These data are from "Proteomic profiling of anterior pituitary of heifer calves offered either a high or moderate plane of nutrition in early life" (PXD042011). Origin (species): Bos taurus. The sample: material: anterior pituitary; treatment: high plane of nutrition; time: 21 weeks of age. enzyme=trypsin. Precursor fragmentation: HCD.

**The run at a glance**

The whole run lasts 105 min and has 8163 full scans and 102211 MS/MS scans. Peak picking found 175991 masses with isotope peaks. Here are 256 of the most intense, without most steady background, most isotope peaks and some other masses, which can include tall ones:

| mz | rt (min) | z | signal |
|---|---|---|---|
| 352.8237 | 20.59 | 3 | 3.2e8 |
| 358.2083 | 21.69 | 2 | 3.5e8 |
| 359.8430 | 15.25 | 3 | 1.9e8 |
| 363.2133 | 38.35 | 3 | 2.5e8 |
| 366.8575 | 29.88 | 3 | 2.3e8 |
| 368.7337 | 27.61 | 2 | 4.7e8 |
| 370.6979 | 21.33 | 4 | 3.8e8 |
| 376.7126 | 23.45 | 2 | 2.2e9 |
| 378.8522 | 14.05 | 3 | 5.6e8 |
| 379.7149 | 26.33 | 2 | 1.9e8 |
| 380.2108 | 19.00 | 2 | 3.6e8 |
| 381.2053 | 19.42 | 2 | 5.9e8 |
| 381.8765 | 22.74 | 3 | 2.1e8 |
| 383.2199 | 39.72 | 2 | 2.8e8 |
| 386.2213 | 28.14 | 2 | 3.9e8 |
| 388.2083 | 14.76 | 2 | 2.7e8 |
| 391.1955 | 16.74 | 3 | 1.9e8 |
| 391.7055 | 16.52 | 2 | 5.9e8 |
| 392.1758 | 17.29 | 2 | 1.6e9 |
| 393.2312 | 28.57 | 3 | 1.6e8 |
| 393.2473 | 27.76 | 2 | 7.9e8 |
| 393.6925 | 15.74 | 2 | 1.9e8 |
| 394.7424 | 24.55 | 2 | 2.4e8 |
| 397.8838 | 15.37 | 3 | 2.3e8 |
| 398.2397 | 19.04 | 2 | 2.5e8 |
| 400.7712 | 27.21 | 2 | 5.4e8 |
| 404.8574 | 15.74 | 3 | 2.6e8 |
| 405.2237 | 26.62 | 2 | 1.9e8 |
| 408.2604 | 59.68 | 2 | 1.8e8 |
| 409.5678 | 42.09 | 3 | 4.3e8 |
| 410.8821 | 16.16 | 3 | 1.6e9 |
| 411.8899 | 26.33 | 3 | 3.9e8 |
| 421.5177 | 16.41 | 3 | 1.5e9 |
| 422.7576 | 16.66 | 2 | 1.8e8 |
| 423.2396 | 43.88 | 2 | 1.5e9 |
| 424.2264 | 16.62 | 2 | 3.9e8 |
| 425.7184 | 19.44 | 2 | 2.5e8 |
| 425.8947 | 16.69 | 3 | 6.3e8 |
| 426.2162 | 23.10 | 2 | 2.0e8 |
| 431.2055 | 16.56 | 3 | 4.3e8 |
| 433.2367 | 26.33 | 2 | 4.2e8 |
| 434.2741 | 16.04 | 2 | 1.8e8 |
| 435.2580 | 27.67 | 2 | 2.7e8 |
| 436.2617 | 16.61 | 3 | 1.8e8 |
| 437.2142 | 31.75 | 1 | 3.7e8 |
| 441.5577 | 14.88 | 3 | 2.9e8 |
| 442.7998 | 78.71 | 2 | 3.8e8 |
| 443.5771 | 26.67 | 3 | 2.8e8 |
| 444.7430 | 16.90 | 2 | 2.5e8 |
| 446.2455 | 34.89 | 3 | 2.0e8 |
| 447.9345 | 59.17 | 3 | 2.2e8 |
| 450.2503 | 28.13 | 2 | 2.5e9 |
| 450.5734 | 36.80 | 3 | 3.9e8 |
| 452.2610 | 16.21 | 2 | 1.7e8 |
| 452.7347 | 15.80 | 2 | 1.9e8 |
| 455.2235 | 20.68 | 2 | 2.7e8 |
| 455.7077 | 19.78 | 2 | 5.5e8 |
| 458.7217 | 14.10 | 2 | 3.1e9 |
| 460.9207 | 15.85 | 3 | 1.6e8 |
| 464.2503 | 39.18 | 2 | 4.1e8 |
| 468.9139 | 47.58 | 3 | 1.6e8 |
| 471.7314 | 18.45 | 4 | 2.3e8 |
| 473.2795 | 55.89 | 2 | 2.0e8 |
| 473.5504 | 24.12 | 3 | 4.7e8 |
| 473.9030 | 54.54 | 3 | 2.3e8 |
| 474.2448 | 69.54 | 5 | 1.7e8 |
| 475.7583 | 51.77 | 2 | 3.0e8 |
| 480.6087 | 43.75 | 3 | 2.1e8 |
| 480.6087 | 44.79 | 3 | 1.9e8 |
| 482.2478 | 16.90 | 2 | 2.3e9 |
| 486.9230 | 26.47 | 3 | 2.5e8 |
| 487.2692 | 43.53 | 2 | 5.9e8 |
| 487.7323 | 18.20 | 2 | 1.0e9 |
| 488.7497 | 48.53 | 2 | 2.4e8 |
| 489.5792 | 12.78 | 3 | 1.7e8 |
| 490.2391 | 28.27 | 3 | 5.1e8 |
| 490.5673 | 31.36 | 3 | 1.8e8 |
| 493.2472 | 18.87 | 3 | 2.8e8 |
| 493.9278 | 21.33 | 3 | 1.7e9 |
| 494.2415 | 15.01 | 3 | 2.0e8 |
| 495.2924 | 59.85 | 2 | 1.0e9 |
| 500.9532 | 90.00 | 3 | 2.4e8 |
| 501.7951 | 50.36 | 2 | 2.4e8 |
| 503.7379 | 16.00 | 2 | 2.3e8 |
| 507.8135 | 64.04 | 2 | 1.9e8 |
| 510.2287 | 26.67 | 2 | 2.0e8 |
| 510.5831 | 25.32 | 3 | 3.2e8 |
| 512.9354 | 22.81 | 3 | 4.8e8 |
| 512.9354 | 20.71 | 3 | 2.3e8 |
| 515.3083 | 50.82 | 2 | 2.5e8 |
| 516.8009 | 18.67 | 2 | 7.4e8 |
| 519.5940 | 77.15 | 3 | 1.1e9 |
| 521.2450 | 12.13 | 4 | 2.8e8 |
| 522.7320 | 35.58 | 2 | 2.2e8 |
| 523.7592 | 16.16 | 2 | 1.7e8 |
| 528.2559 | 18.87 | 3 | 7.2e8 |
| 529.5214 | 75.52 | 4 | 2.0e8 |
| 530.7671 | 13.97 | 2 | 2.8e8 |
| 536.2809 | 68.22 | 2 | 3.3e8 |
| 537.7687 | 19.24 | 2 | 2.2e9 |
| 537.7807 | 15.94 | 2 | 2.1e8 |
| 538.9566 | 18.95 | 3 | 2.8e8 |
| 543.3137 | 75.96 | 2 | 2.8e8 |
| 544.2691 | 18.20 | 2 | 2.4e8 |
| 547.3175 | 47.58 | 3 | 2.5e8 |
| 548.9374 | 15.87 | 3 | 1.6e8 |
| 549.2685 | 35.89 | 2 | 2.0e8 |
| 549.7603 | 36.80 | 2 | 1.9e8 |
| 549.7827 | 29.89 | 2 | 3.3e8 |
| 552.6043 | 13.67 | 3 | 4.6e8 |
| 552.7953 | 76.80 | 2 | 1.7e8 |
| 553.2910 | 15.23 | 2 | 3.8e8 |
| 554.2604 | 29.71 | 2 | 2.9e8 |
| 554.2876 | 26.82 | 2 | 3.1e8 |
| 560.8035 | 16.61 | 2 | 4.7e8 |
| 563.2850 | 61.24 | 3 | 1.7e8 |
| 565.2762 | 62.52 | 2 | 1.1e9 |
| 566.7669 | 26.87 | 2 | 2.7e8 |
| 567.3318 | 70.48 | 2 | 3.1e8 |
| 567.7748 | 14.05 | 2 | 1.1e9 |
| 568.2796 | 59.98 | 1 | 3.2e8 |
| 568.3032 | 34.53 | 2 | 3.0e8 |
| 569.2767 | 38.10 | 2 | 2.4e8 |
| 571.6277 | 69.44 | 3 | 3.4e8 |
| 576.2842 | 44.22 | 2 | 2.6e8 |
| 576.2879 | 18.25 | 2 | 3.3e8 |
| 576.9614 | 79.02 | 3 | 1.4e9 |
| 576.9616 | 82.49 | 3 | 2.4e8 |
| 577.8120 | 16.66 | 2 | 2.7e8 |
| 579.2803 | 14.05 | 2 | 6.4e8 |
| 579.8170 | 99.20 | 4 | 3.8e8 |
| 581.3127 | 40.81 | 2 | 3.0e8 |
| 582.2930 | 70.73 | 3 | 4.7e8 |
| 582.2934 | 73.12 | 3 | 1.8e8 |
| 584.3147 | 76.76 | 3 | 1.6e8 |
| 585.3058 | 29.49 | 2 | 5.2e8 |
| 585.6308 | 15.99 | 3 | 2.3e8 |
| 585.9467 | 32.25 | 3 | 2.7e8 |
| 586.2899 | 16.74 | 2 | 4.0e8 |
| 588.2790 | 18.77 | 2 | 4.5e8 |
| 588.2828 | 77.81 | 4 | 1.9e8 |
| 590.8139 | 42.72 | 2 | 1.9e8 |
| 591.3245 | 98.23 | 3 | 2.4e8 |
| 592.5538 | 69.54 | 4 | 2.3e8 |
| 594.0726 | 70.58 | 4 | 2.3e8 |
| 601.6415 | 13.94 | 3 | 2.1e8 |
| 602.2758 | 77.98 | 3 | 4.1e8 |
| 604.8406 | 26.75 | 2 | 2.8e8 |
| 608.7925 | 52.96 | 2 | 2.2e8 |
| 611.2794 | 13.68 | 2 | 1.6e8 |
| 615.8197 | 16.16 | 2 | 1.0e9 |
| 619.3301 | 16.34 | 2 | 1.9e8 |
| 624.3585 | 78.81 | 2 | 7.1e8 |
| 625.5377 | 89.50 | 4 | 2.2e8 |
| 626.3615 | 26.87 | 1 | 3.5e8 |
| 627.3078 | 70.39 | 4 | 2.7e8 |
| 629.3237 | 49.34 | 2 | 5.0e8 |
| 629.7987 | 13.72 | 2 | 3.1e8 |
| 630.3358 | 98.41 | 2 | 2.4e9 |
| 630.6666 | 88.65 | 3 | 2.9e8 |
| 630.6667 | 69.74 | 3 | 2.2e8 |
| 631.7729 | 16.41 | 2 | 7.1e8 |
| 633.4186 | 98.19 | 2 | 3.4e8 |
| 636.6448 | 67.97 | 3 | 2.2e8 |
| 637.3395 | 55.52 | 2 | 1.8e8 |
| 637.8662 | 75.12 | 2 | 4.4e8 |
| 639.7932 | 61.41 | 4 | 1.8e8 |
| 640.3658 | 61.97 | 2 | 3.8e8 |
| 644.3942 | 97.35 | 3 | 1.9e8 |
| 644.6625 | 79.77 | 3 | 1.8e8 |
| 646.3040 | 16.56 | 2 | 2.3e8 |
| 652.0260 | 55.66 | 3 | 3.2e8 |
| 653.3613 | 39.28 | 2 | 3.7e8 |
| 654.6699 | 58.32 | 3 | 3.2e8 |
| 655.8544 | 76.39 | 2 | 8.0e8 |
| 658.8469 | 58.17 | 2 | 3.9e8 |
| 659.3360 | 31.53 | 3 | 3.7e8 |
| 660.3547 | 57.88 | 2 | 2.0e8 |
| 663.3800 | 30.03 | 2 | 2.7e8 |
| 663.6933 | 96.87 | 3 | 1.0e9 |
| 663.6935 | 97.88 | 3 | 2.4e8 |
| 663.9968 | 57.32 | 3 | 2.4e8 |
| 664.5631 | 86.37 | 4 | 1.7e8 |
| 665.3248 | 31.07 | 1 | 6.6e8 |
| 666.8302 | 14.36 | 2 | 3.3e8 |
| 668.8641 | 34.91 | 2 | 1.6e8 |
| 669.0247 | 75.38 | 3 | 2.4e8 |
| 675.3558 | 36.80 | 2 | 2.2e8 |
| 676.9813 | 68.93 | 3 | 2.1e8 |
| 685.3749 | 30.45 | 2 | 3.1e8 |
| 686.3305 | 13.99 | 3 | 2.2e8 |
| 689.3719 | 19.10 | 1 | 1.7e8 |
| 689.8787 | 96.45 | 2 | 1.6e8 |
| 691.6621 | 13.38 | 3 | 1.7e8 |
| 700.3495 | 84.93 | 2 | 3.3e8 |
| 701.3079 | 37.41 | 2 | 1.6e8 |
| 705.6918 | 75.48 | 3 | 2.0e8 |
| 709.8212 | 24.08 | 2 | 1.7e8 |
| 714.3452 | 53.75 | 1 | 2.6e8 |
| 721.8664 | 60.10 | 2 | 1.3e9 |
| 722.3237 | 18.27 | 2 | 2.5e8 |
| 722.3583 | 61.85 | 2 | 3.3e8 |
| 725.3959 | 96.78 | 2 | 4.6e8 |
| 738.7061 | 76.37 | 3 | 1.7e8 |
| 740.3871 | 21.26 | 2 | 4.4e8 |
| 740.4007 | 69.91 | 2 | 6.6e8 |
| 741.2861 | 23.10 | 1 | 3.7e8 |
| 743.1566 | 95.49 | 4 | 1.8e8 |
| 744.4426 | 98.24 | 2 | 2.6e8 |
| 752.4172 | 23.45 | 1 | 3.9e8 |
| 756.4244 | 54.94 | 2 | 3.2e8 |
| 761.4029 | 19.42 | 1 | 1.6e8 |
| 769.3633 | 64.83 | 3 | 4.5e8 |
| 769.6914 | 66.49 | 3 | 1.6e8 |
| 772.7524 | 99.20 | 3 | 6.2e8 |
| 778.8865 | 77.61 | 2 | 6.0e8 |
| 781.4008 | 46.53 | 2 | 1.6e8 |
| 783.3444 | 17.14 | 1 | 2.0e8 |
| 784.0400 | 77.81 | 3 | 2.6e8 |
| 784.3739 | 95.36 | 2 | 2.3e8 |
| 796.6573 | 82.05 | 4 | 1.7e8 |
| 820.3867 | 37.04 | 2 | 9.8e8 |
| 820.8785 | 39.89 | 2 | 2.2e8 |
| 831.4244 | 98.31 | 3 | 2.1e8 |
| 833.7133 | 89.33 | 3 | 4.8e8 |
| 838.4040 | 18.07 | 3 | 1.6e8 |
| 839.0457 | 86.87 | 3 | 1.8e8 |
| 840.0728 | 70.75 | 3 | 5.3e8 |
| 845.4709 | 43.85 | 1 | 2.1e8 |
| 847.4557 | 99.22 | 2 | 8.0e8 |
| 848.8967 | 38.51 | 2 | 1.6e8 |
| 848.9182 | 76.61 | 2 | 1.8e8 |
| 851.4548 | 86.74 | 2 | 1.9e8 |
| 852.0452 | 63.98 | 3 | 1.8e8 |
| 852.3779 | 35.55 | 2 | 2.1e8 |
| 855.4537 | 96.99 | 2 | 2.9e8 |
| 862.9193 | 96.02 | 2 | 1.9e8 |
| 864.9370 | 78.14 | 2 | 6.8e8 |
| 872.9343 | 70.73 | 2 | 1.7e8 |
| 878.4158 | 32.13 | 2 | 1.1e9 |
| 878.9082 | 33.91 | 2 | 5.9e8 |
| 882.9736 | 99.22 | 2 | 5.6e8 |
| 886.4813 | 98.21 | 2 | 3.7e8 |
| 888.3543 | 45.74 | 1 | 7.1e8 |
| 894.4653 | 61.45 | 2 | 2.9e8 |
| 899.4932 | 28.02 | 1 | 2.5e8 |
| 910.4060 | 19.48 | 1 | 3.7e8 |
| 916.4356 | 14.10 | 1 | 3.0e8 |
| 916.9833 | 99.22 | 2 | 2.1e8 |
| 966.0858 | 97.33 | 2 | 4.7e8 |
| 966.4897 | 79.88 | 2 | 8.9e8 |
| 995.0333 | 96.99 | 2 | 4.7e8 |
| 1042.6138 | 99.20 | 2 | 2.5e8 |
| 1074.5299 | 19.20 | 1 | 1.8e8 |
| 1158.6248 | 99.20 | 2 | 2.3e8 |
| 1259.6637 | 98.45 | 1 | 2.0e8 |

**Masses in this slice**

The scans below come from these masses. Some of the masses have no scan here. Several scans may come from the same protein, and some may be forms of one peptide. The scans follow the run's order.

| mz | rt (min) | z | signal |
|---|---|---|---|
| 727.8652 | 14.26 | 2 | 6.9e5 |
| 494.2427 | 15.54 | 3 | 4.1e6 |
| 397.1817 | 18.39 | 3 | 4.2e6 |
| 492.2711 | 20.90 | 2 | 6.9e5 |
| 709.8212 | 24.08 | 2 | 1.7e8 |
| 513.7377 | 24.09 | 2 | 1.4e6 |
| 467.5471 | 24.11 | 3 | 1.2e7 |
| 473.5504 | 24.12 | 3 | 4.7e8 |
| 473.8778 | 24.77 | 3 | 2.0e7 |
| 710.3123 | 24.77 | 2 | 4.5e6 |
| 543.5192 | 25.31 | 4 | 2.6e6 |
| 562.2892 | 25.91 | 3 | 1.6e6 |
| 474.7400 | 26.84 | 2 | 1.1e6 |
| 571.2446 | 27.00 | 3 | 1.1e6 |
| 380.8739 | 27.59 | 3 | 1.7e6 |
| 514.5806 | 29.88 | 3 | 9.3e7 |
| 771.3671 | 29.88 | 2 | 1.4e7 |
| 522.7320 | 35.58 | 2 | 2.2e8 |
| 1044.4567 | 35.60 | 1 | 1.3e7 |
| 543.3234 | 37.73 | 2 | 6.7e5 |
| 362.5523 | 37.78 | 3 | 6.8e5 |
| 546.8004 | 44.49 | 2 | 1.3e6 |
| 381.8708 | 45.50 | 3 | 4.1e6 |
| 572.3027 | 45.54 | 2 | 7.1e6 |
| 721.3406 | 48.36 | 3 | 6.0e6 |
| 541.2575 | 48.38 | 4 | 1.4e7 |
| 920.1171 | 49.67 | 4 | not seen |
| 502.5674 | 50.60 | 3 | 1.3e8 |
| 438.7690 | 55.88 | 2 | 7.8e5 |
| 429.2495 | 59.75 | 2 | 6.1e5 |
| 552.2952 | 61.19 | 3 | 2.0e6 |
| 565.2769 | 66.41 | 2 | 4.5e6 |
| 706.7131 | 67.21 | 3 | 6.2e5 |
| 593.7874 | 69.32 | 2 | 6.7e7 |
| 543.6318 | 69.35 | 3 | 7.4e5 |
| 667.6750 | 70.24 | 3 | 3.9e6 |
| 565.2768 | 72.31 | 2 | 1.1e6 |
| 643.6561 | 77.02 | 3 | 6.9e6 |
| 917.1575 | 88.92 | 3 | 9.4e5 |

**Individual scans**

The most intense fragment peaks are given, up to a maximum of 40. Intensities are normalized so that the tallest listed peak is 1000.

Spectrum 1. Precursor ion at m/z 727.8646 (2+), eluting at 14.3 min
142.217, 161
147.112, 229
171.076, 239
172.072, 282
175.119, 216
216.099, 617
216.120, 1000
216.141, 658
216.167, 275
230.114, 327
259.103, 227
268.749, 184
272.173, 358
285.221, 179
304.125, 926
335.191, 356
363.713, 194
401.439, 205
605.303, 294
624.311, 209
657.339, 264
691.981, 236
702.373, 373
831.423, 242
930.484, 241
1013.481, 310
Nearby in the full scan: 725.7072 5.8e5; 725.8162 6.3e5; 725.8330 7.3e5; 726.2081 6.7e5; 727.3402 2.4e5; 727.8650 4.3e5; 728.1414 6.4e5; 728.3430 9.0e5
Possible identities:
#1 SAAASHVEGPGGVSTK - fairly confident, 90%
From: Zinc finger protein 512 (ZNF512, A4FV61)
Fragment ions:
ion	m/z
y1	147.112
b3	230.114
y3	335.191
b7	624.311
y8	702.373
y9	831.423
y10	930.484

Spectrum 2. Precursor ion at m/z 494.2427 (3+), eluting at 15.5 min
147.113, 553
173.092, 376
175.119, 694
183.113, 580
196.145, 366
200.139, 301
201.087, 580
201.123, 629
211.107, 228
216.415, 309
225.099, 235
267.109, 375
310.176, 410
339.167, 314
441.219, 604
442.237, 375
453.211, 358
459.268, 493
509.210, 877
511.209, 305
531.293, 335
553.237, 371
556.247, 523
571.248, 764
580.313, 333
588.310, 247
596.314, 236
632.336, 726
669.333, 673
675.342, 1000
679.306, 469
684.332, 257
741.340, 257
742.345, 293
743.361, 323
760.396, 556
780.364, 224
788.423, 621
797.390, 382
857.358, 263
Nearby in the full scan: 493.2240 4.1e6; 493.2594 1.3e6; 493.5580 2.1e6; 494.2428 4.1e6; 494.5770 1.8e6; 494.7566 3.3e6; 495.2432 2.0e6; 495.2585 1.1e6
Possible identities:
#1 HSSTSALQLDHER - confident, 99%
From: Thyroid hormone receptor interactor 11 (TRIP11, A0A3Q1MQ84)
Fragment ions:
ion	m/z
y1	175.119
b2	225.099
y3	441.219
b6-H2O	553.237
y4	556.247
b6	571.248
y5	669.333
b7	684.332
y6-NH3	780.364
y6	797.390

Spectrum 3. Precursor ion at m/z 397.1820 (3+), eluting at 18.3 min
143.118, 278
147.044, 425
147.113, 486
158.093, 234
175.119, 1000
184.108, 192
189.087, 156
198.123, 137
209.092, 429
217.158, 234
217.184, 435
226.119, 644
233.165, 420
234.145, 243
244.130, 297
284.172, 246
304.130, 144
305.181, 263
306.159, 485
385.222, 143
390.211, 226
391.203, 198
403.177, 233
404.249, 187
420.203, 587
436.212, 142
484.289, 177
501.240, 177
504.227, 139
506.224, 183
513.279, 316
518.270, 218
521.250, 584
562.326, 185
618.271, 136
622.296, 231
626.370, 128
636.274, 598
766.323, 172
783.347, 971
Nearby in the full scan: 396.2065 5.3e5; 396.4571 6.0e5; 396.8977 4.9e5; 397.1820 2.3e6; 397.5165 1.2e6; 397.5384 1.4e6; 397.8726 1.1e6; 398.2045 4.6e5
Possible identities:
#1 YDKFDTNMR - confident, 99%
From: Somatotropin (GH1, P01246)
Fragment ions:
ion	m/z
y1-NH3	158.093
y1	175.119
int(DK)	244.130
y2	306.159
y3-NH3	403.177
y3	420.203
y4-NH3	504.227
int(DKFD)	506.224
y4	521.250
y5-H2O	618.271
y5	636.274
y6-NH3	766.323
y6	783.347

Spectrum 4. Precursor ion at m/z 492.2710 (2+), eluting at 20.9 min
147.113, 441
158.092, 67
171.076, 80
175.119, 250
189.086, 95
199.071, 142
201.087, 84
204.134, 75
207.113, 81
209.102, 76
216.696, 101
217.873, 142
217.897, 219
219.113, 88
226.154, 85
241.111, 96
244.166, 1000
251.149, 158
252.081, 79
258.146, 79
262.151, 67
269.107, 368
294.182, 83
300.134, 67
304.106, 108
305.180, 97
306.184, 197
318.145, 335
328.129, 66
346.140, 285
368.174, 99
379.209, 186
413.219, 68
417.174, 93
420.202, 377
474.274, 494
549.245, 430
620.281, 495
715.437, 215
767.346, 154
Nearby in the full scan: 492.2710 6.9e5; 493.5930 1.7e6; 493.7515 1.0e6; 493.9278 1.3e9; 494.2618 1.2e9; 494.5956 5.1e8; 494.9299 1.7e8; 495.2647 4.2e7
Possible identities:
#1 MHVQVLEK - fairly confident, 85%
From: Thyroid hormone receptor interactor 11 (TRIP11, A0A3Q1MQ84)
Fragment ions:
ion	m/z
y1	147.113
a2	241.111
y2-H2O	258.146
b2	269.107
b3	368.174
y6	715.437
Likely co-fragmented peptide: ESFAEMNR, charge 2, m/z 492.22; its peaks: y1 175.119, y3 420.202, y4 549.245, y5 620.281, y6 767.346

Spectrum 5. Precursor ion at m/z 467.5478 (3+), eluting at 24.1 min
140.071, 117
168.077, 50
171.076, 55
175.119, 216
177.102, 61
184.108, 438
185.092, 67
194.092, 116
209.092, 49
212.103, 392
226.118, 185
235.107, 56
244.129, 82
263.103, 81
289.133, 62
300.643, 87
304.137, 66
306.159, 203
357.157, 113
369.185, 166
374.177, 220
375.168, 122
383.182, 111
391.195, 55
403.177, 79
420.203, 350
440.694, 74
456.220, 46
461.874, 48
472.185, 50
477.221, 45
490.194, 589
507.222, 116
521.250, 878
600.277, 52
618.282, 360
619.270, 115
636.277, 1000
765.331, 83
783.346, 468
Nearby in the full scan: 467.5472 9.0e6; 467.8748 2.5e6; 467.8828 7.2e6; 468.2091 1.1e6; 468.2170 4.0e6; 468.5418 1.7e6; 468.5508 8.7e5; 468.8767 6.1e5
Relative to scan 3, the neutral mass is about 211.10 Da heavier. The peaks in common include scan 3's y1, y2, y3, y4, y5 and y6.
Possible identities:
#1 QT[Dehydrated]YDKFDTNMR - tentative, 60%
#2 QTYD[Dehydrated]KFDTNMR - doubtful, 25%
The doubt is over which residue is modified.
From: Somatotropin (GH1, P01246)
Fragment ions, taking the likeliest candidate:
ion	m/z
y1	175.119
a2	184.108
b2-H2O	194.092
b2	212.103
int(FD-CO)	235.107
int(DK)	244.129
int(FD)	263.103
y2-NH3	289.133
b5-H2O^2	300.643
y2	306.159
b3-H2O	357.157
b6-H2O^2	374.177
b3	375.168
b6^2	383.182
int(DKF)	391.195
y3-NH3	403.177
y3	420.203
b7^2	440.694
y7^2	456.220
p-NH3^3	461.874
b4-H2O	472.185
b4	490.194
y4	521.250
b5-H2O	600.277
y5	636.277
y6-H2O	765.331
y6	783.346

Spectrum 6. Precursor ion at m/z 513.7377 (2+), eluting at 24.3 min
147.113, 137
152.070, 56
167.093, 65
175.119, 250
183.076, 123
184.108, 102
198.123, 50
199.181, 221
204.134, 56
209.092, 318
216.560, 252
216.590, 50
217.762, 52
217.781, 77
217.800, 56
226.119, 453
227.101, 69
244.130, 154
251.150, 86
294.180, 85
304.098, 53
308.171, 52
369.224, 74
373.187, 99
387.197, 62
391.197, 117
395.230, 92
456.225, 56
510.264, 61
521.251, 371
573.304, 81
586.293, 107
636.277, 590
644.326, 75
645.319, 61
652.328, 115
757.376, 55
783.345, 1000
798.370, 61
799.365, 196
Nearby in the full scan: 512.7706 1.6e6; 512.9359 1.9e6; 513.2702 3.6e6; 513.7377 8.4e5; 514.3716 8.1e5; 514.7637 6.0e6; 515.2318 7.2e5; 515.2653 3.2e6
Compared with scan 3, this peptide measures about 163.06 Da lighter. The peaks in common include that scan's y1, y4, y5 and y6.
Possible identities:
#1 DKFDTNMR - confident, 99%
From: Somatotropin (GH1, P01246)
Fragment ions:
ion	m/z
y1	175.119
b2-H2O	226.119
b2-NH3	227.101
b2	244.130
b3-H2O	373.187
b3	391.197
y7^2	456.225
y4	521.251
y5	636.277
y6	783.345

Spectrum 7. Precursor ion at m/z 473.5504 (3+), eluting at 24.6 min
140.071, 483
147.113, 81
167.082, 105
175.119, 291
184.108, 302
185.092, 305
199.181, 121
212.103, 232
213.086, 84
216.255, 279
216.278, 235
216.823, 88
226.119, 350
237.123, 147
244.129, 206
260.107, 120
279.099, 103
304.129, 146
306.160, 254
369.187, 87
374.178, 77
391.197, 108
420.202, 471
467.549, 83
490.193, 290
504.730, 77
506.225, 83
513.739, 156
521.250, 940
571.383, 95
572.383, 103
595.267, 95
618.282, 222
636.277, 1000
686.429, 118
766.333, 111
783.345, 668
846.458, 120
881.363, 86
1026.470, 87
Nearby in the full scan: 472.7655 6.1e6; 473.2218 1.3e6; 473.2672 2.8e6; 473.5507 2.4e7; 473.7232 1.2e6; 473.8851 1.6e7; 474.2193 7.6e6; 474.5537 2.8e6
Against scan 3, the neutral mass is about 229.11 Da heavier. Shared peaks include scan 3's y1, y2, y3, y4, y5 and y6.
Possible identities:
#1 QTYDKFDTNMR - confident, 99%
From: Somatotropin (GH1, P01246)
Fragment ions:
ion	m/z
y1	175.119
b2-H2O	212.103
b2-NH3	213.086
int(DK)	244.129
int(YD)	279.099
y2	306.160
int(DKF)	391.197
y3	420.202
p-H2O^3	467.549
b4-H2O	490.193
y8-H2O^2	504.730
int(DKFD)	506.225
y8^2	513.739
y4	521.250
y9^2	595.267
b5-H2O	618.282
y5	636.277
b6-NH3	766.333
y6	783.345
b7-NH3	881.363
y8	1026.470

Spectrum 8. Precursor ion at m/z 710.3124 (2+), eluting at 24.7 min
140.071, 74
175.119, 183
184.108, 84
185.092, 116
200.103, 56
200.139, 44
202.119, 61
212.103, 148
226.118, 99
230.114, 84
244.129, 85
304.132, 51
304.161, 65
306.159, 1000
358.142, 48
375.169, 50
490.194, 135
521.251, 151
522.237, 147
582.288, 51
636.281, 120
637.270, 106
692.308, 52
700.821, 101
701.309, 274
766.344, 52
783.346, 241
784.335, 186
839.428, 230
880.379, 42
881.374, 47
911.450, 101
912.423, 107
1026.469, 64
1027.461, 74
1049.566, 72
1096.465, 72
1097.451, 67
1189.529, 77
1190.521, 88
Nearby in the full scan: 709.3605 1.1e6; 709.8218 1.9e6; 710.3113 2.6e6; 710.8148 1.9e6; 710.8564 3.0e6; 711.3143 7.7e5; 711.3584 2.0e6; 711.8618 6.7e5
Relative to scan 7, the neutral mass is about 0.98 Da heavier. The peaks in common include scan 7's y1 and y2. Shifted by that mass: that scan's y4 to 522.237, y5 to 637.270, y6 to 784.335, y8 to 1027.461.
Possible identities:
#1 QTYDKFDTN[Deamidated]MR - confident, 99%
From: Somatotropin (GH1, P01246)
Fragment ions:
ion	m/z
y1	175.119
a2	202.119
b2-H2O	212.103
b2	230.114
int(DK)	244.129
y2	306.159
b3-H2O	375.169
b4-H2O	490.194
y4	522.237
y5	637.270
p-H2O^2	701.309
b6-NH3	766.344
y6	784.335
b7-H2O	880.379
b7-NH3	881.374
y7	912.423
y8	1027.461
b9-H2O	1096.465
b9-NH3	1097.451
y9	1190.521

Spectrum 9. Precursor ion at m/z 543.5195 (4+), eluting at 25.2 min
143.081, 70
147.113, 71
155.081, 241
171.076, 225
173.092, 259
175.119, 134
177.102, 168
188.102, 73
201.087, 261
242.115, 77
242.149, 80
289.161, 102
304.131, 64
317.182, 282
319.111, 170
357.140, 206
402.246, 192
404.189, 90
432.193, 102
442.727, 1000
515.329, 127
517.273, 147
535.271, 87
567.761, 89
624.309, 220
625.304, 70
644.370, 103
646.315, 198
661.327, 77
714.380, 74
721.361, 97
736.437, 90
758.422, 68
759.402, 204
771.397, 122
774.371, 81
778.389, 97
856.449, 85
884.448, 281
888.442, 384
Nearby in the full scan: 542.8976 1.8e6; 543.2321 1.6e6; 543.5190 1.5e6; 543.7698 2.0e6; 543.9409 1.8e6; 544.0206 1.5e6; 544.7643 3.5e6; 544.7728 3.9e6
Possible identities:
#1 GPLGKP[Oxidation]GLP[Oxidation]GMP[Oxidation]GADGPP[Oxidation]GHP[Oxidation]GK - doubtful, 30%
From: Collagen type V alpha 1 chain (COL5A1, A0AAA9TLZ9), if the peptide is right
Fragment ions:
ion	m/z
y1	147.113
b2	155.081
y3	317.182
y12^2	567.761
y6	624.309
y7	721.361
b8	736.437
b17^2	774.371
y8	778.389

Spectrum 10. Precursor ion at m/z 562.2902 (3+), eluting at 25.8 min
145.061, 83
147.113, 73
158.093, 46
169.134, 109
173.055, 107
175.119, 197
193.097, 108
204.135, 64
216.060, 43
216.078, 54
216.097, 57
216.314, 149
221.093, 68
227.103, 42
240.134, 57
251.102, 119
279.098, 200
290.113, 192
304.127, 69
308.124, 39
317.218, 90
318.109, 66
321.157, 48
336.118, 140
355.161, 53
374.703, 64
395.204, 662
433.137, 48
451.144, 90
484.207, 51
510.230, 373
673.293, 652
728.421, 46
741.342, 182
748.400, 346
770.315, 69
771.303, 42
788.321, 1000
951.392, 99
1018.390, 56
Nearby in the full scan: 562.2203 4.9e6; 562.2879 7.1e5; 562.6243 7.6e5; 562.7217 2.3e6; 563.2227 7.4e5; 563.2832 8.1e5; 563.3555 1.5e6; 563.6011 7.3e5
Possible identities:
#1 KEPEQEPVPTQFQK - tentative, 60%
From: Zinc finger protein 512 (ZNF512, A4FV61), if the peptide is right
Fragment ions:
ion	m/z
y1	147.113
b2-H2O	240.134
y6^2	374.703
b6	741.342
y6	748.400
Likely co-fragmented peptide: DGYDYDGYR, charge 2, m/z 562.22; its peaks: b2 173.055, y1 175.119, b3 336.118, y3 395.204, b4 451.144, y4 510.230, y5 673.293, y6 788.321

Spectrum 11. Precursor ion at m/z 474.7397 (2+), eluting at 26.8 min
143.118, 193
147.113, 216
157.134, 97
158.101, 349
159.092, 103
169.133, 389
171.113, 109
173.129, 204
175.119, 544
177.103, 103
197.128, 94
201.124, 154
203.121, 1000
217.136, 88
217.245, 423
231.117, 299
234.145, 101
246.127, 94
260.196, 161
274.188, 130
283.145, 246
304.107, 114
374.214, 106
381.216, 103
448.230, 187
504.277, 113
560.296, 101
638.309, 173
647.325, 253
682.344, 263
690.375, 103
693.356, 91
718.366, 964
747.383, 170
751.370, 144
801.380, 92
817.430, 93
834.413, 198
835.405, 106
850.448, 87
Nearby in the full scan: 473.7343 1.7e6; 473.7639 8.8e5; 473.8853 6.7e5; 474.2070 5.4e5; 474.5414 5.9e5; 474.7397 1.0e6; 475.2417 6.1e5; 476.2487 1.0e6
Possible identities:
#1 MVASWAQR - confident, 99%
From: Ribosyldihydronicotinamide dehydrogenase [quinone] (NQO2, Q3SZT2)
Fragment ions:
ion	m/z
int(VA-CO)	143.118
imm(W)	159.092
int(VA)	171.113
y1	175.119
a2	203.121
b2	231.117
y3	374.214
y4	560.296
y5	647.325
y6	718.366
y7	817.430

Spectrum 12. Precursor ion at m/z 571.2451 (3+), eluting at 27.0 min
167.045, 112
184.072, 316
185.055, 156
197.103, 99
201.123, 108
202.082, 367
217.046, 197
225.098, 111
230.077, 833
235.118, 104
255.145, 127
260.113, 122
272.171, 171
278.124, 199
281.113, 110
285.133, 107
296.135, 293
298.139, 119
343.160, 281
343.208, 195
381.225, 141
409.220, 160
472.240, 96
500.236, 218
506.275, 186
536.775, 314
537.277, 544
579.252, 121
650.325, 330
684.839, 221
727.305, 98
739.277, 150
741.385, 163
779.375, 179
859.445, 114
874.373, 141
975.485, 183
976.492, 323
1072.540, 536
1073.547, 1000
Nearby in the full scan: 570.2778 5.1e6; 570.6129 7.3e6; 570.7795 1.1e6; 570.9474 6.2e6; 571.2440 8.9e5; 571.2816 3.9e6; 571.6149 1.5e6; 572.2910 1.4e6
Possible identities:
#1 AYHPEEFVC[Carbamidomethyl]SQC[Carbamidomethyl]GK - fairly confident, 90%
From: PDZ and LIM domain protein 7 (PDLIM7, Q3SX40)
Fragment ions:
ion	m/z
y5	579.252
b6	727.305
y6	739.277
b7	874.373
Likely co-fragmented peptide: NDIASHPPVEGSYAPR, charge 3, m/z 570.61; its peaks: b2 230.077, y2 272.171, b3 343.160, y3 343.208, y4 506.275, y6 650.325, y9 975.485, y10 1072.540

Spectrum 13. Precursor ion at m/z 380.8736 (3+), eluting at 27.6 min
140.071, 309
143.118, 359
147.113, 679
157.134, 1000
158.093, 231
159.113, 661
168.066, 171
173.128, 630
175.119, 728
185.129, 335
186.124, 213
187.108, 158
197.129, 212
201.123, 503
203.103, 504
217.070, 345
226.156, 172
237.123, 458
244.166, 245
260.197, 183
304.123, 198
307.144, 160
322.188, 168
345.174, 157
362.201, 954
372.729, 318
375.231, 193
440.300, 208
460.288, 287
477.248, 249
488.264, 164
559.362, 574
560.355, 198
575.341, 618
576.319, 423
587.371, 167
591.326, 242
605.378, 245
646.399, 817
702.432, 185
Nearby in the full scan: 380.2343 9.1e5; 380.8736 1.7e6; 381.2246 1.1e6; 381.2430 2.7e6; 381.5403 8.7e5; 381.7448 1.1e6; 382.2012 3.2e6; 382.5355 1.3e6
Possible identities:
#1 TETYLRVMK - fairly confident, 90%
From: Somatotropin (GH1, P01246)
Fragment ions:
ion	m/z
y1	147.113
a2	203.103
y5	646.399

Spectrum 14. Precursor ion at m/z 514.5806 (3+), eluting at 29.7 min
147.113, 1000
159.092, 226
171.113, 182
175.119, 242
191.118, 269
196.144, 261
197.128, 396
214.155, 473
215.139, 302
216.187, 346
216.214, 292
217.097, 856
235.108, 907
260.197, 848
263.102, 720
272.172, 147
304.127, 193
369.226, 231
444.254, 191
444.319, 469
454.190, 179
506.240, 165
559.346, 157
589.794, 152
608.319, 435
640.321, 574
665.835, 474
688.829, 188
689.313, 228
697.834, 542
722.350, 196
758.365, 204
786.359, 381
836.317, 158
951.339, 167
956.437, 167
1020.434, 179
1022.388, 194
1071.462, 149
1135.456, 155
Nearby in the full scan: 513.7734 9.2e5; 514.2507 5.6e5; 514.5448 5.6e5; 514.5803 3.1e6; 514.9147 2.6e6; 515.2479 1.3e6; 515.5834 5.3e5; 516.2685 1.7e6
Possible identities:
#1 FDTNM[Oxidation]RSDDALLK - confident, 99%
From: Somatotropin (GH1, P01246)
Fragment ions:
ion	m/z
y1	147.113
a2	235.108
y2	260.197
b2	263.102
y4	444.319
y5	559.346
y10^2	589.794
y11-CH4SO^2	608.319
y11^2	640.321
y12-CH4SO^2	665.835
y12-H2O^2	688.829
b12-H2O^2	689.313
y12^2	697.834

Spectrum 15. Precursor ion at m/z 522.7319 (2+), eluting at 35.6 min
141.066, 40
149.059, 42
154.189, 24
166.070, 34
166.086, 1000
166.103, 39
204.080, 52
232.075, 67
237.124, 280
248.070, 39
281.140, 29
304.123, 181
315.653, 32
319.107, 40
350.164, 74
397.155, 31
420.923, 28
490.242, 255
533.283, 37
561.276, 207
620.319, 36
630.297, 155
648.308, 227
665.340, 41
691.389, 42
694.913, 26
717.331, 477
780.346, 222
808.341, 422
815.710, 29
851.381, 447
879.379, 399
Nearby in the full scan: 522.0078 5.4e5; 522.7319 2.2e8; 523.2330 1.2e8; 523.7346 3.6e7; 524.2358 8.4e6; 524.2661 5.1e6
Possible identities:
#1 RFGEASC[Carbamidomethyl]AF - confident, 99%
From: Somatotropin (GH1, P01246)
Fragment ions:
ion	m/z
y1	166.086
int(C[Carbamidomethyl]A-CO)	204.080
int(C[Carbamidomethyl]A)	232.075
y2	237.124
int(SC[Carbamidomethyl])	248.070
b5^2	281.140
b6-H2O^2	315.653
int(ASC[Carbamidomethyl])	319.107
y3	397.155
b4	490.242
a5	533.283
b5	561.276
a6	620.319
b6-H2O	630.297
b6	648.308
a7	780.346
b7	808.341
a8	851.381
b8	879.379

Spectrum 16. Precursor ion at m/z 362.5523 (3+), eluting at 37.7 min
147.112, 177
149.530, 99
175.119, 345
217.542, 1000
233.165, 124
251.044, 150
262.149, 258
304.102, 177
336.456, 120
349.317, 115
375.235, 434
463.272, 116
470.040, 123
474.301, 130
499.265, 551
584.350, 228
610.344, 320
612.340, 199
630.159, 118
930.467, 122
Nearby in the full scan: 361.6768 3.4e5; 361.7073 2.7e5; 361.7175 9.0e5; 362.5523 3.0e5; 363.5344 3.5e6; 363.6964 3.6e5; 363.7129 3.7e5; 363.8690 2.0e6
Possible identities:
#1 DRINIVLSR - confident, 99%
From: Dihydrofolate reductase (DHFR, P00376)
Fragment ions:
ion	m/z
y1	175.119
y2	262.149
y3	375.235
y4	474.301
b4	499.265
a5	584.350
b5	612.340

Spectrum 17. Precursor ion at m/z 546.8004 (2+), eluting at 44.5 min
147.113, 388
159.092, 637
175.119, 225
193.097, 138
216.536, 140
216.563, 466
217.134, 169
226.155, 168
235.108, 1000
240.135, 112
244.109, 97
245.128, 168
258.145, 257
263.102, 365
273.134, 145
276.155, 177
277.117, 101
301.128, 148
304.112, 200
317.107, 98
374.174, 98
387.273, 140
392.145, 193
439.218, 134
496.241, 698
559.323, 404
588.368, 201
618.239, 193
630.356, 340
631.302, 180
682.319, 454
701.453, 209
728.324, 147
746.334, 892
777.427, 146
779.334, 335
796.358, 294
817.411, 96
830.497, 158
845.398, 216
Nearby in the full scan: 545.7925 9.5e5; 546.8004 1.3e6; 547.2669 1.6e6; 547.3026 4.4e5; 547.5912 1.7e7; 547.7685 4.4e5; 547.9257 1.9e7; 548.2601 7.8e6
Possible identities:
#1 DFEIAELKK - confident, 99%
From: Thyroid hormone receptor interactor 11 (TRIP11, A0A3Q1MQ84)
Fragment ions:
ion	m/z
y1	147.113
a2	235.108
b2	263.102
b3	392.145
y5	588.368
y6	701.453
y7	830.497
Likely co-fragmented peptide: KPFEEDVNWGYEK, charge 3, m/z 547.59; its peaks: b2 226.155, y2 276.155, y3 439.218, y4 496.241, y5 682.319, b6 746.334, y6 796.358, b7 845.398

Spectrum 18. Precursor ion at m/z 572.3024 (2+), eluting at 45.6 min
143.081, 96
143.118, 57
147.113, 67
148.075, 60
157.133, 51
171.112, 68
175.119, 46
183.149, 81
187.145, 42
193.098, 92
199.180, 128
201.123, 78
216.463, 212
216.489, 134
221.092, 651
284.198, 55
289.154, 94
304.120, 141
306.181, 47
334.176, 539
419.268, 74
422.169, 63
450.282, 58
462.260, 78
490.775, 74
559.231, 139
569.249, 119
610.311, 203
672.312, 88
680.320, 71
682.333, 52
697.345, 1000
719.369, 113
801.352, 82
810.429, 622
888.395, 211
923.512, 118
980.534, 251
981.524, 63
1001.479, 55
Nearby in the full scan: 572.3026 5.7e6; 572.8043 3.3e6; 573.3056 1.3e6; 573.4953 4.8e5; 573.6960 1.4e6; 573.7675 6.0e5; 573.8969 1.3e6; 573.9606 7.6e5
Possible identities:
#1 YGLLSC[Carbamidomethyl]FRK - confident, 99%
From: Somatotropin (GH1, P01246)
Fragment ions:
ion	m/z
int(GL-CO)	143.118
y1	147.113
int(GL)	171.112
a2	193.098
int(LS)	201.123
b2	221.092
int(GLL)	284.198
a3	306.181
b3	334.176
y3	450.282
y7^2	462.260
y8^2	490.775
y4	610.311
y5-NH3	680.320
y5	697.345
y6	810.429
y7	923.512
y8	980.534

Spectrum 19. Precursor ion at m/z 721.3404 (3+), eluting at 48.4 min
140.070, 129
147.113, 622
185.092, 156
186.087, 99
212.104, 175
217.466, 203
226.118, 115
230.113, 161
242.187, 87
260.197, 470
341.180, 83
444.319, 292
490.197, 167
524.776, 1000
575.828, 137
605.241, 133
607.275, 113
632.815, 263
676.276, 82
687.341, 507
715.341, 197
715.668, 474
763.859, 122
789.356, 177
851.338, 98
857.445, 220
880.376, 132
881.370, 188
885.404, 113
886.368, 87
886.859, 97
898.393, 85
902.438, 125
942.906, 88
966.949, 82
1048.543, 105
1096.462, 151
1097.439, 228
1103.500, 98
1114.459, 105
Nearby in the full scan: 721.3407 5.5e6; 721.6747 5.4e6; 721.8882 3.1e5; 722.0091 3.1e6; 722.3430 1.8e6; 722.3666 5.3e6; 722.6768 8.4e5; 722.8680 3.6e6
Against scan 14, the neutral mass is about 620.28 Da heavier. The peaks in common include scan 14's y1, y2 and y4.
Possible identities:
#1 QTYDKFDTN[Deamidated]MRSDDALLK - fairly confident, 90%
From: Somatotropin (GH1, P01246)
Fragment ions:
ion	m/z
y1	147.113
b2-H2O	212.104
b2	230.113
y2-H2O	242.187
y2	260.197
y4	444.319
b4-H2O	490.197
y9^2	524.776
y11^2	632.815
p-H2O^3	715.341
p-NH3^3	715.668
y13^2	763.859
b14-NH3^2	851.338
b7-H2O	880.376
b7-NH3	881.370
b15-H2O^2	886.368
b15-NH3^2	886.859
b7	898.393
b16-H2O^2	942.906
y16^2	966.949
y9	1048.543
b9-H2O	1096.462
b9-NH3	1097.439
b9	1114.459

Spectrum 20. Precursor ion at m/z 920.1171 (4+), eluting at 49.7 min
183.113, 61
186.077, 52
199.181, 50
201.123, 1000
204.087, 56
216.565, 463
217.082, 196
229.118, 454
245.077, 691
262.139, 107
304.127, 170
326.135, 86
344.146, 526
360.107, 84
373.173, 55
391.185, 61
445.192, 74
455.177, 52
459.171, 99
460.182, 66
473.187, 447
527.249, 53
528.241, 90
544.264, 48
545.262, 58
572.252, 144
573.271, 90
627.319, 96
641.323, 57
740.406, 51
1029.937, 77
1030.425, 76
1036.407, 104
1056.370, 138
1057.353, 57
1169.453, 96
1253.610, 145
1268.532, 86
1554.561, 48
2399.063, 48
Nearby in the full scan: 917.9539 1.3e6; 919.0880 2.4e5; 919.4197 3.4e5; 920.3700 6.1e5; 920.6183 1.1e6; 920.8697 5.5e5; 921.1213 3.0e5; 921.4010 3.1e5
Possible identities:
#1 DLDEVDEDEDDDDVGDHDEDHPGMEVVLHEDK - fairly confident, 90%
From: 116 kDa U5 small nuclear ribonucleoprotein component (EFTUD2, A4FUD3)
Fragment ions:
ion	m/z
a2	201.123
int(DE-CO)	217.082
b2	229.118
int(DE)	245.077
y2	262.139
b3-H2O	326.135
b3	344.146
y3-H2O	373.173
y3	391.185
a4	445.192
b4-H2O	455.177
int(DEVD)	459.171
b4	473.187
y4	528.241
a5	544.264
b5	572.252
y11^2	627.319
y5	641.323
y6	740.406
y18^2	1029.937
y11	1253.610

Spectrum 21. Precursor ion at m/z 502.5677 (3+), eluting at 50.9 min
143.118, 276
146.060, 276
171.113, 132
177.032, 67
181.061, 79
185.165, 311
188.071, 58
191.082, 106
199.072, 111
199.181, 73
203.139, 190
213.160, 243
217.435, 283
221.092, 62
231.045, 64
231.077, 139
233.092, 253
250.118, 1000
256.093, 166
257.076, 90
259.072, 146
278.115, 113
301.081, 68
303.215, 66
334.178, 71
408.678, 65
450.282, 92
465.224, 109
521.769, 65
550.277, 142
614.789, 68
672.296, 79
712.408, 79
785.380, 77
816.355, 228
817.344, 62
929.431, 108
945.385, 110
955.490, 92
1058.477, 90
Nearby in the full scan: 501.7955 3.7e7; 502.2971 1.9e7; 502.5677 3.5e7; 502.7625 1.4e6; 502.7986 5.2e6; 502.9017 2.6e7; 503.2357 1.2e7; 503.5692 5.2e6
Possible identities:
#1 NYGLLSC[Glutathione]FRK - leaning, 70%
From: Somatotropin (GH1, P01246), if the peptide is right
Fragment ions:
ion	m/z
a2	250.118
b2	278.115
y2	303.215
int(YGL)	334.178
y3	450.282
y8^2	614.789
y5	945.385
y6	1058.477

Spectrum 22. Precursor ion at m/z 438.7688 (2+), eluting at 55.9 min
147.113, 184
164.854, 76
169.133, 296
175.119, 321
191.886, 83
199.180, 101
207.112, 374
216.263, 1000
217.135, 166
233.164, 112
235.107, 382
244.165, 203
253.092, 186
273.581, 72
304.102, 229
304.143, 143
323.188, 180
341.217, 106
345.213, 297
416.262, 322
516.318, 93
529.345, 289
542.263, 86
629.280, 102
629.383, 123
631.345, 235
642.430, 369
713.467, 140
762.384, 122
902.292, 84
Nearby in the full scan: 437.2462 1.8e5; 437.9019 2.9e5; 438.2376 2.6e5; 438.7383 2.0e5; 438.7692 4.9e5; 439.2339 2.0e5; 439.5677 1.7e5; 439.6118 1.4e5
Possible identities:
#1 YALIGALR - confident, 99%
From: NADH-ubiquinone oxidoreductase chain 1 (MT-ND1, P03887)
Fragment ions:
ion	m/z
y1	175.119
a2	207.112
b2	235.107
y4	416.262
y5	529.345
y6	642.430
y7	713.467

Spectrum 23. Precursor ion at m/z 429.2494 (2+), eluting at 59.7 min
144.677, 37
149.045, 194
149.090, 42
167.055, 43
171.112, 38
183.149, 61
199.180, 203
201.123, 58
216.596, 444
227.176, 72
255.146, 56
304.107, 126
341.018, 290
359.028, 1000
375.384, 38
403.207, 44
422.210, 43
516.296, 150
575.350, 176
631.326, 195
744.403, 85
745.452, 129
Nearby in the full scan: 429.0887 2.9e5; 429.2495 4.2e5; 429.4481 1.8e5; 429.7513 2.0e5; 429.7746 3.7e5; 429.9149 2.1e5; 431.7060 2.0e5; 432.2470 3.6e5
Possible identities:
#1 LLDLMPR - confident, 99%
From: Integrator complex subunit 4 (INTS4, F6QY62)
Fragment ions:
ion	m/z
a2	199.180
b2	227.176
y2-NH3	255.146
y3	403.207
y4	516.296
y5	631.326
y6	744.403

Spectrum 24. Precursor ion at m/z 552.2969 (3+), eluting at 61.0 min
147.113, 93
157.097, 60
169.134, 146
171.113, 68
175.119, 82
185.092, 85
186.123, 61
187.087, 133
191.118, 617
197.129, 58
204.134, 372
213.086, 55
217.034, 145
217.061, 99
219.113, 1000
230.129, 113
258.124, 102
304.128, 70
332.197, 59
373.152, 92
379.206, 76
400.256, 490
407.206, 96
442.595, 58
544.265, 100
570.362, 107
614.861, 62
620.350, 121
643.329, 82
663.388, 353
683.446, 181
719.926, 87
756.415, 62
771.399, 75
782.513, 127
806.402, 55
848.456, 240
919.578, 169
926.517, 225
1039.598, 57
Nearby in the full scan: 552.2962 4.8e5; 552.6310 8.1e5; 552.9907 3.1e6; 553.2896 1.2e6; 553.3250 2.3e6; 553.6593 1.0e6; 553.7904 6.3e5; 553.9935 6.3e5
Possible identities:
#1 LGPDDVSVDIEAIRR - tentative, 60%
From: Ubiquitin-protein ligase E3A (UBE3A, A4IFN7), if the peptide is right
Fragment ions:
ion	m/z
b2	171.113
y1	175.119
y14^2	771.399

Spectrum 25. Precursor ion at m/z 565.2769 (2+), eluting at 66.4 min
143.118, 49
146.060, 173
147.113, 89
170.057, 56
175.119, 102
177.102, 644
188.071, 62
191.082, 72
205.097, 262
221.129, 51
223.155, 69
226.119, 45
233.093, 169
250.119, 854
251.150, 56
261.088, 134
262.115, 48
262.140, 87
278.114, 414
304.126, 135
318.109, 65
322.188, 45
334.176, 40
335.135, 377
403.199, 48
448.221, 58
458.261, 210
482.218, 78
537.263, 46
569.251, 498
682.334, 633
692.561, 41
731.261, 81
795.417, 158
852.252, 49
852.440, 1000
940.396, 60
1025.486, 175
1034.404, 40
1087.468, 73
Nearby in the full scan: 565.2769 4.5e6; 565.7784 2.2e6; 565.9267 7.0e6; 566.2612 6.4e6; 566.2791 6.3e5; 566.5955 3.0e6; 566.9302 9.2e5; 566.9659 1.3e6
Possible identities:
#1 NYGLLSC[Carbamidomethyl]FR - confident, 99%
From: Somatotropin (GH1, P01246)
Fragment ions:
ion	m/z
y1	175.119
a2	250.119
b2-NH3	261.088
b2	278.114
b3-NH3	318.109
y2	322.188
int(YGL)	334.176
b3	335.135
b4	448.221
y3	482.218
y4	569.251
y5	682.334
y6	795.417
y7	852.440

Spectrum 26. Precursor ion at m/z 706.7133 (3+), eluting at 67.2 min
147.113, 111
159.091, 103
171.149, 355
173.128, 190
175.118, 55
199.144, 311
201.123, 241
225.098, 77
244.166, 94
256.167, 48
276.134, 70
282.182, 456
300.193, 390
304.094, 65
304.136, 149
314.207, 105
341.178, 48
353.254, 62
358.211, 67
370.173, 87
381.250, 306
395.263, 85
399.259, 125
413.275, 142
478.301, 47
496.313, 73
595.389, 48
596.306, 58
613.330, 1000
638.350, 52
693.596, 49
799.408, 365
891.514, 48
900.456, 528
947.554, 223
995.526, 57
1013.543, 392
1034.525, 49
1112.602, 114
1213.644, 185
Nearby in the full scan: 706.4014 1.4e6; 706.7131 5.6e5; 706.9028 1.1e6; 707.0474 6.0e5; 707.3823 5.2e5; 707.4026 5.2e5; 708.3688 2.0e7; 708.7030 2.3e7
Possible identities:
#1 KGTFLDLGDSHPVLYQSLK - fairly confident, 90%
From: Ubiquitin-protein ligase E3A (UBE3A, A4IFN7)
Fragment ions:
ion	m/z
y1	147.113
y5	638.350
y8	947.554
y18^2	995.526
b10	1034.525
Likely co-fragmented peptide: VVTVLTWPGTNPK, charge 2, m/z 706.40; its peaks: b2 199.144, y2 244.166, b3 300.193, y3 358.211, b4 399.259, y6 613.330, y7 799.408, y8 900.456, y9 1013.543

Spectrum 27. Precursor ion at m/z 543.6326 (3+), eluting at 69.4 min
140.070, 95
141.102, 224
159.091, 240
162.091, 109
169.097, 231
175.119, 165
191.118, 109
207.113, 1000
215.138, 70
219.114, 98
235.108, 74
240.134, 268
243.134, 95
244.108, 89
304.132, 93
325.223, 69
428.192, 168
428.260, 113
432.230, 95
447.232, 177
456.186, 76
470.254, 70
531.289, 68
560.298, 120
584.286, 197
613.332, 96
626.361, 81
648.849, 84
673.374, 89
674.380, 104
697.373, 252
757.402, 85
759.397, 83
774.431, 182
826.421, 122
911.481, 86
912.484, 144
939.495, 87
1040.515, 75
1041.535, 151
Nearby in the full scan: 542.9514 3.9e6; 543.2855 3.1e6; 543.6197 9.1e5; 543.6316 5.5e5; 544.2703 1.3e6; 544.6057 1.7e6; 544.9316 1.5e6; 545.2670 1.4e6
Possible identities:
#1 RILNEMLEVVEQR - fairly confident, 90%
From: [F-actin]-monooxygenase MICAL3 (MICAL3, G3MWR8)
Fragment ions:
ion	m/z
y1	175.119
y4	531.289
y5-NH3	613.332
b5	626.361
b6	757.402
y6	759.397

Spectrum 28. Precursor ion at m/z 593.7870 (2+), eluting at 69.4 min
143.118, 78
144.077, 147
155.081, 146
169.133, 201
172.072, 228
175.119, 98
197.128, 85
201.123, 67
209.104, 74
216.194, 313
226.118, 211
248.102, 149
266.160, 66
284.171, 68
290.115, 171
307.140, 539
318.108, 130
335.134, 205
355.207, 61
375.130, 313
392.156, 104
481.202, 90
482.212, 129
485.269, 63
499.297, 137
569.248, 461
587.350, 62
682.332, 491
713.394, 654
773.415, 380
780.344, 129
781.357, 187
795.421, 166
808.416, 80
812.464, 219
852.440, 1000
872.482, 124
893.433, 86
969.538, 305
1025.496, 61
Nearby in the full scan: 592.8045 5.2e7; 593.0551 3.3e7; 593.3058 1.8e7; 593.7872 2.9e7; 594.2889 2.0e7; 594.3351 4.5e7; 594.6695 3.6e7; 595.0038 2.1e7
Against scan 25, this peptide measures about 57.02 Da heavier. The peaks in common include scan 25's y1, y3, y4, y5, y6 and y7. Moved by the same mass: that scan's b2 to 335.134, b3 to 392.156.
Possible identities:
#1 [Carbamidomethyl]-NYGLLSC[Carbamidomethyl]FR - leaning, 70%
From: Somatotropin (GH1, P01246), if the peptide is right
Fragment ions:
ion	m/z
a1	144.077
b1	172.072
y1	175.119
int(LS)	201.123
a2	307.140
b2-NH3	318.108
b2	335.134
b3-NH3	375.130
b3	392.156
y3	482.212
y4	569.248
y5	682.332
y6	795.421
y7	852.440

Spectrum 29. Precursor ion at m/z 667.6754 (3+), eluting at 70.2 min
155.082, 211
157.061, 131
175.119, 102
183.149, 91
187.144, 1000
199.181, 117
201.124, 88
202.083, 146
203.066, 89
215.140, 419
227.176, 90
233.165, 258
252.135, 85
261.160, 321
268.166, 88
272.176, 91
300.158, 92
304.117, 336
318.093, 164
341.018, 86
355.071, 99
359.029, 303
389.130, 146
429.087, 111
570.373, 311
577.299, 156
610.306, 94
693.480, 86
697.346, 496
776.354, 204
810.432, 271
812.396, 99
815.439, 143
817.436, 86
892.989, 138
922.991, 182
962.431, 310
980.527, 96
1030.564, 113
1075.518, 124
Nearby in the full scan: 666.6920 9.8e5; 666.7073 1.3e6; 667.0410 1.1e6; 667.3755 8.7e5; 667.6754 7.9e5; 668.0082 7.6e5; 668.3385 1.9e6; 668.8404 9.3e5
Relative to scan 18, the neutral mass is about 857.41 Da heavier. The peaks in common include scan 18's y4, y5, y6 and y8.
Possible identities:
#1 SDDALLKN[Deamidated]YGLLSC[Carbamidomethyl]FRK - leaning, 80%
From: Somatotropin (GH1, P01246), if the peptide is right
Fragment ions:
ion	m/z
b2	203.066
b3	318.093
b4	389.130
y4	610.306
y5	697.346
y6	810.432
y8	980.527

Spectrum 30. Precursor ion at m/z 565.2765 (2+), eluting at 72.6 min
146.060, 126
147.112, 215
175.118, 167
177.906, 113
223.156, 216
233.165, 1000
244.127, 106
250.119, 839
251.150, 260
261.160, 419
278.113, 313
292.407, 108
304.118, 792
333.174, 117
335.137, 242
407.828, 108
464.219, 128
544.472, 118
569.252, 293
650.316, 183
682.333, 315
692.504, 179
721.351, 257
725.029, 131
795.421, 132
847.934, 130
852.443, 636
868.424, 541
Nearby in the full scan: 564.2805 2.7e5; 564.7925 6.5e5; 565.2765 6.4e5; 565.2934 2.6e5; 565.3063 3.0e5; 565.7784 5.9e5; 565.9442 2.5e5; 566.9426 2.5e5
Same precursor as scan 25, but 6 min later. Recurring here: that scan's b2, b3, y1, y4, y5, y6 and y7.
Possible identities:
#1 NYGLLSC[Carbamidomethyl]FR - confident, 99%
From: Somatotropin (GH1, P01246)
Fragment ions:
ion	m/z
y1	175.118
a2	250.119
b2	278.113
b3	335.137
y4	569.252
y5	682.333
y6	795.421
y7	852.443

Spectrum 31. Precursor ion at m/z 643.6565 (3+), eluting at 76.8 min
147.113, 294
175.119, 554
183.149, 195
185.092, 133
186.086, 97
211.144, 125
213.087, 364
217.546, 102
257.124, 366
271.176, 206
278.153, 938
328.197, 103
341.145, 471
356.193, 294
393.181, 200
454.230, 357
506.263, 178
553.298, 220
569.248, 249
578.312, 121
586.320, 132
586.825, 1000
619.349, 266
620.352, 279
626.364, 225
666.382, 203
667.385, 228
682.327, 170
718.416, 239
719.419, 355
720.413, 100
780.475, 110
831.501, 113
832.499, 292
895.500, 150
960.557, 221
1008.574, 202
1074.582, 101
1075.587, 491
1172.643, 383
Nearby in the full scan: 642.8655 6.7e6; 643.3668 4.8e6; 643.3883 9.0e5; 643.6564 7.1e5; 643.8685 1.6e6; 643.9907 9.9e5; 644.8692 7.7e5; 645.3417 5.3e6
Possible identities:
#1 [Carbamidomethyl]-SDDALLKNYGLLSC[Carbamidomethyl]FR - doubtful, 25%
#2 SDDALLK[Carbamidomethyl]NYGLLSC[Carbamidomethyl]FR - doubtful, 5%
The doubt is over which residue is modified.
From: Somatotropin (GH1, P01246), if the peptide is right
Fragment ions, taking the likeliest candidate:
ion	m/z
y1	175.119
y4	569.248
y5	682.327

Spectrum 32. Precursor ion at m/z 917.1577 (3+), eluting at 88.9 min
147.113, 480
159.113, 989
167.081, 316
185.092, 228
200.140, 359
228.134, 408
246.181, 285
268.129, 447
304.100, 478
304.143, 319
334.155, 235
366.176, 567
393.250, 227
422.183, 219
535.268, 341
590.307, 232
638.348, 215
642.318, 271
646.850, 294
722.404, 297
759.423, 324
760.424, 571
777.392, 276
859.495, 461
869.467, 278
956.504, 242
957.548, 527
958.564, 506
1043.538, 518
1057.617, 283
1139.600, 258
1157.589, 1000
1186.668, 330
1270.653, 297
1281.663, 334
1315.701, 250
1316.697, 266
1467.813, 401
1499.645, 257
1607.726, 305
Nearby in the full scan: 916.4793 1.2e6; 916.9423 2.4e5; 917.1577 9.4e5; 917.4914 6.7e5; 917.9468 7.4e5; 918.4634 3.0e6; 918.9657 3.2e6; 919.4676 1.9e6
Possible identities:
#1 SVPSTPLRPSQQSLLNSSFSELFVK at M+1 - fairly confident, 90%
From: Thyroid hormone receptor interactor 11 (TRIP11, A0A3Q1MQ84)
Fragment ions:
ion	m/z
y1	147.113
a2	159.113
y2	246.181
y3	393.250
y6	722.404
y7	869.467
y8	956.504
y9	1043.538
y10	1157.589
y11	1270.653
y23^2	1281.663

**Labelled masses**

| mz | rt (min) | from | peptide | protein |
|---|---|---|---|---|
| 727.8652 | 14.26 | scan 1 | SAAASHVEGPGGVSTK | ZNF512 |
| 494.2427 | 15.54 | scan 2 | HSSTSALQLDHER | TRIP11 |
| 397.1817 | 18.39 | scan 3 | YDKFDTNMR | GH1 |
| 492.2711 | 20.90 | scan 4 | MHVQVLEK | TRIP11 |
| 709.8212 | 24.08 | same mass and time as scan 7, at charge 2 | QTYDKFDTNMR | GH1 |
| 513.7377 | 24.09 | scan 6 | DKFDTNMR | GH1 |
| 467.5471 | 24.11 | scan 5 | QT[Dehydrated]YDKFDTNMR (site uncertain) | GH1 |
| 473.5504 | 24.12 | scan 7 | QTYDKFDTNMR | GH1 |
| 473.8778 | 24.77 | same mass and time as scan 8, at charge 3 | QTYDKFDTN[Deamidated]MR | GH1 |
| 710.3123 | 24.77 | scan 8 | QTYDKFDTN[Deamidated]MR | GH1 |
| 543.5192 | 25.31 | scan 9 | GPLGKP[Oxidation]GLP[Oxidation]GMP[Oxidation]GADGPP[Oxidation]GHP[Oxidation]GK (only a guess) | COL5A1, if the peptide is right |
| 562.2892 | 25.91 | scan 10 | KEPEQEPVPTQFQK (uncertain) | ZNF512, if the peptide is right |
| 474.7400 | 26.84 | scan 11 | MVASWAQR | NQO2 |
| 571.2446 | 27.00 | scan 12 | AYHPEEFVC[Carbamidomethyl]SQC[Carbamidomethyl]GK | PDLIM7 |
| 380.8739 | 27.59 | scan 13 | TETYLRVMK | GH1 |
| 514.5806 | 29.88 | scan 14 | FDTNM[Oxidation]RSDDALLK | GH1 |
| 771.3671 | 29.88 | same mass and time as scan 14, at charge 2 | FDTNM[Oxidation]RSDDALLK | GH1 |
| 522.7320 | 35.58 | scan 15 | RFGEASC[Carbamidomethyl]AF | GH1 |
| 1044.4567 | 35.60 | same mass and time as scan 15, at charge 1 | RFGEASC[Carbamidomethyl]AF | GH1 |
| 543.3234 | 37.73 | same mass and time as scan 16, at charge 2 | DRINIVLSR | DHFR |
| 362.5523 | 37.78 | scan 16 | DRINIVLSR | DHFR |
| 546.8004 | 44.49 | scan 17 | DFEIAELKK | TRIP11 |
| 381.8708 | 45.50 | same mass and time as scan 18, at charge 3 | YGLLSC[Carbamidomethyl]FRK | GH1 |
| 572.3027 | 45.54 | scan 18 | YGLLSC[Carbamidomethyl]FRK | GH1 |
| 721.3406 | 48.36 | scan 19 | QTYDKFDTN[Deamidated]MRSDDALLK | GH1 |
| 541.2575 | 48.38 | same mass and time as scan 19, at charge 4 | QTYDKFDTN[Deamidated]MRSDDALLK | GH1 |
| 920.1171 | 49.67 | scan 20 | DLDEVDEDEDDDDVGDHDEDHPGMEVVLHEDK | EFTUD2 |
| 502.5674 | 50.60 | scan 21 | NYGLLSC[Glutathione]FRK (uncertain) | GH1, if the peptide is right |
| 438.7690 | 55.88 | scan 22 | YALIGALR | MT-ND1 |
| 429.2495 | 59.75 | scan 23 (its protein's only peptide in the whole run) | LLDLMPR | INTS4 (rests on one peptide) |
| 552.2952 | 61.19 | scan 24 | LGPDDVSVDIEAIRR (uncertain) | UBE3A, if the peptide is right |
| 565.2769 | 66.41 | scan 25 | NYGLLSC[Carbamidomethyl]FR | GH1 |
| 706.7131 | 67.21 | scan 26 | KGTFLDLGDSHPVLYQSLK | UBE3A |
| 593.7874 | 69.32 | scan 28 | [Carbamidomethyl]-NYGLLSC[Carbamidomethyl]FR (uncertain) | GH1, if the peptide is right |
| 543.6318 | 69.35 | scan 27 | RILNEMLEVVEQR | MICAL3 |
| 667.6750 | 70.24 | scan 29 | SDDALLKN[Deamidated]YGLLSC[Carbamidomethyl]FRK (uncertain) | GH1, if the peptide is right |
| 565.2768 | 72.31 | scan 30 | NYGLLSC[Carbamidomethyl]FR | GH1 |
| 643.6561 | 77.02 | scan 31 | [Carbamidomethyl]-SDDALLKNYGLLSC[Carbamidomethyl]FR (only a guess) | GH1, if the peptide is right |
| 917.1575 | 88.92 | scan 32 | SVPSTPLRPSQQSLLNSSFSELFVK at M+1 | TRIP11 |

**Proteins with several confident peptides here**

- Scans 2, 4, 17 and 32: 4 peptides of Thyroid hormone receptor interactor 11 (TRIP11, A0A3Q1MQ84). These scans cover residues 421-428, 750-762, 771-779 and 1838-1862 of its 1975 residues.
- Scans 3, 5, 6, 7, 8, 13, 14, 15, 18, 19, 25 and 30: 9 peptides of Somatotropin (GH1, P01246). These scans cover residues 166-193, 198-206 and 209-217 of its 217 residues. Scans 21, 28, 29 and 31 may belong here too.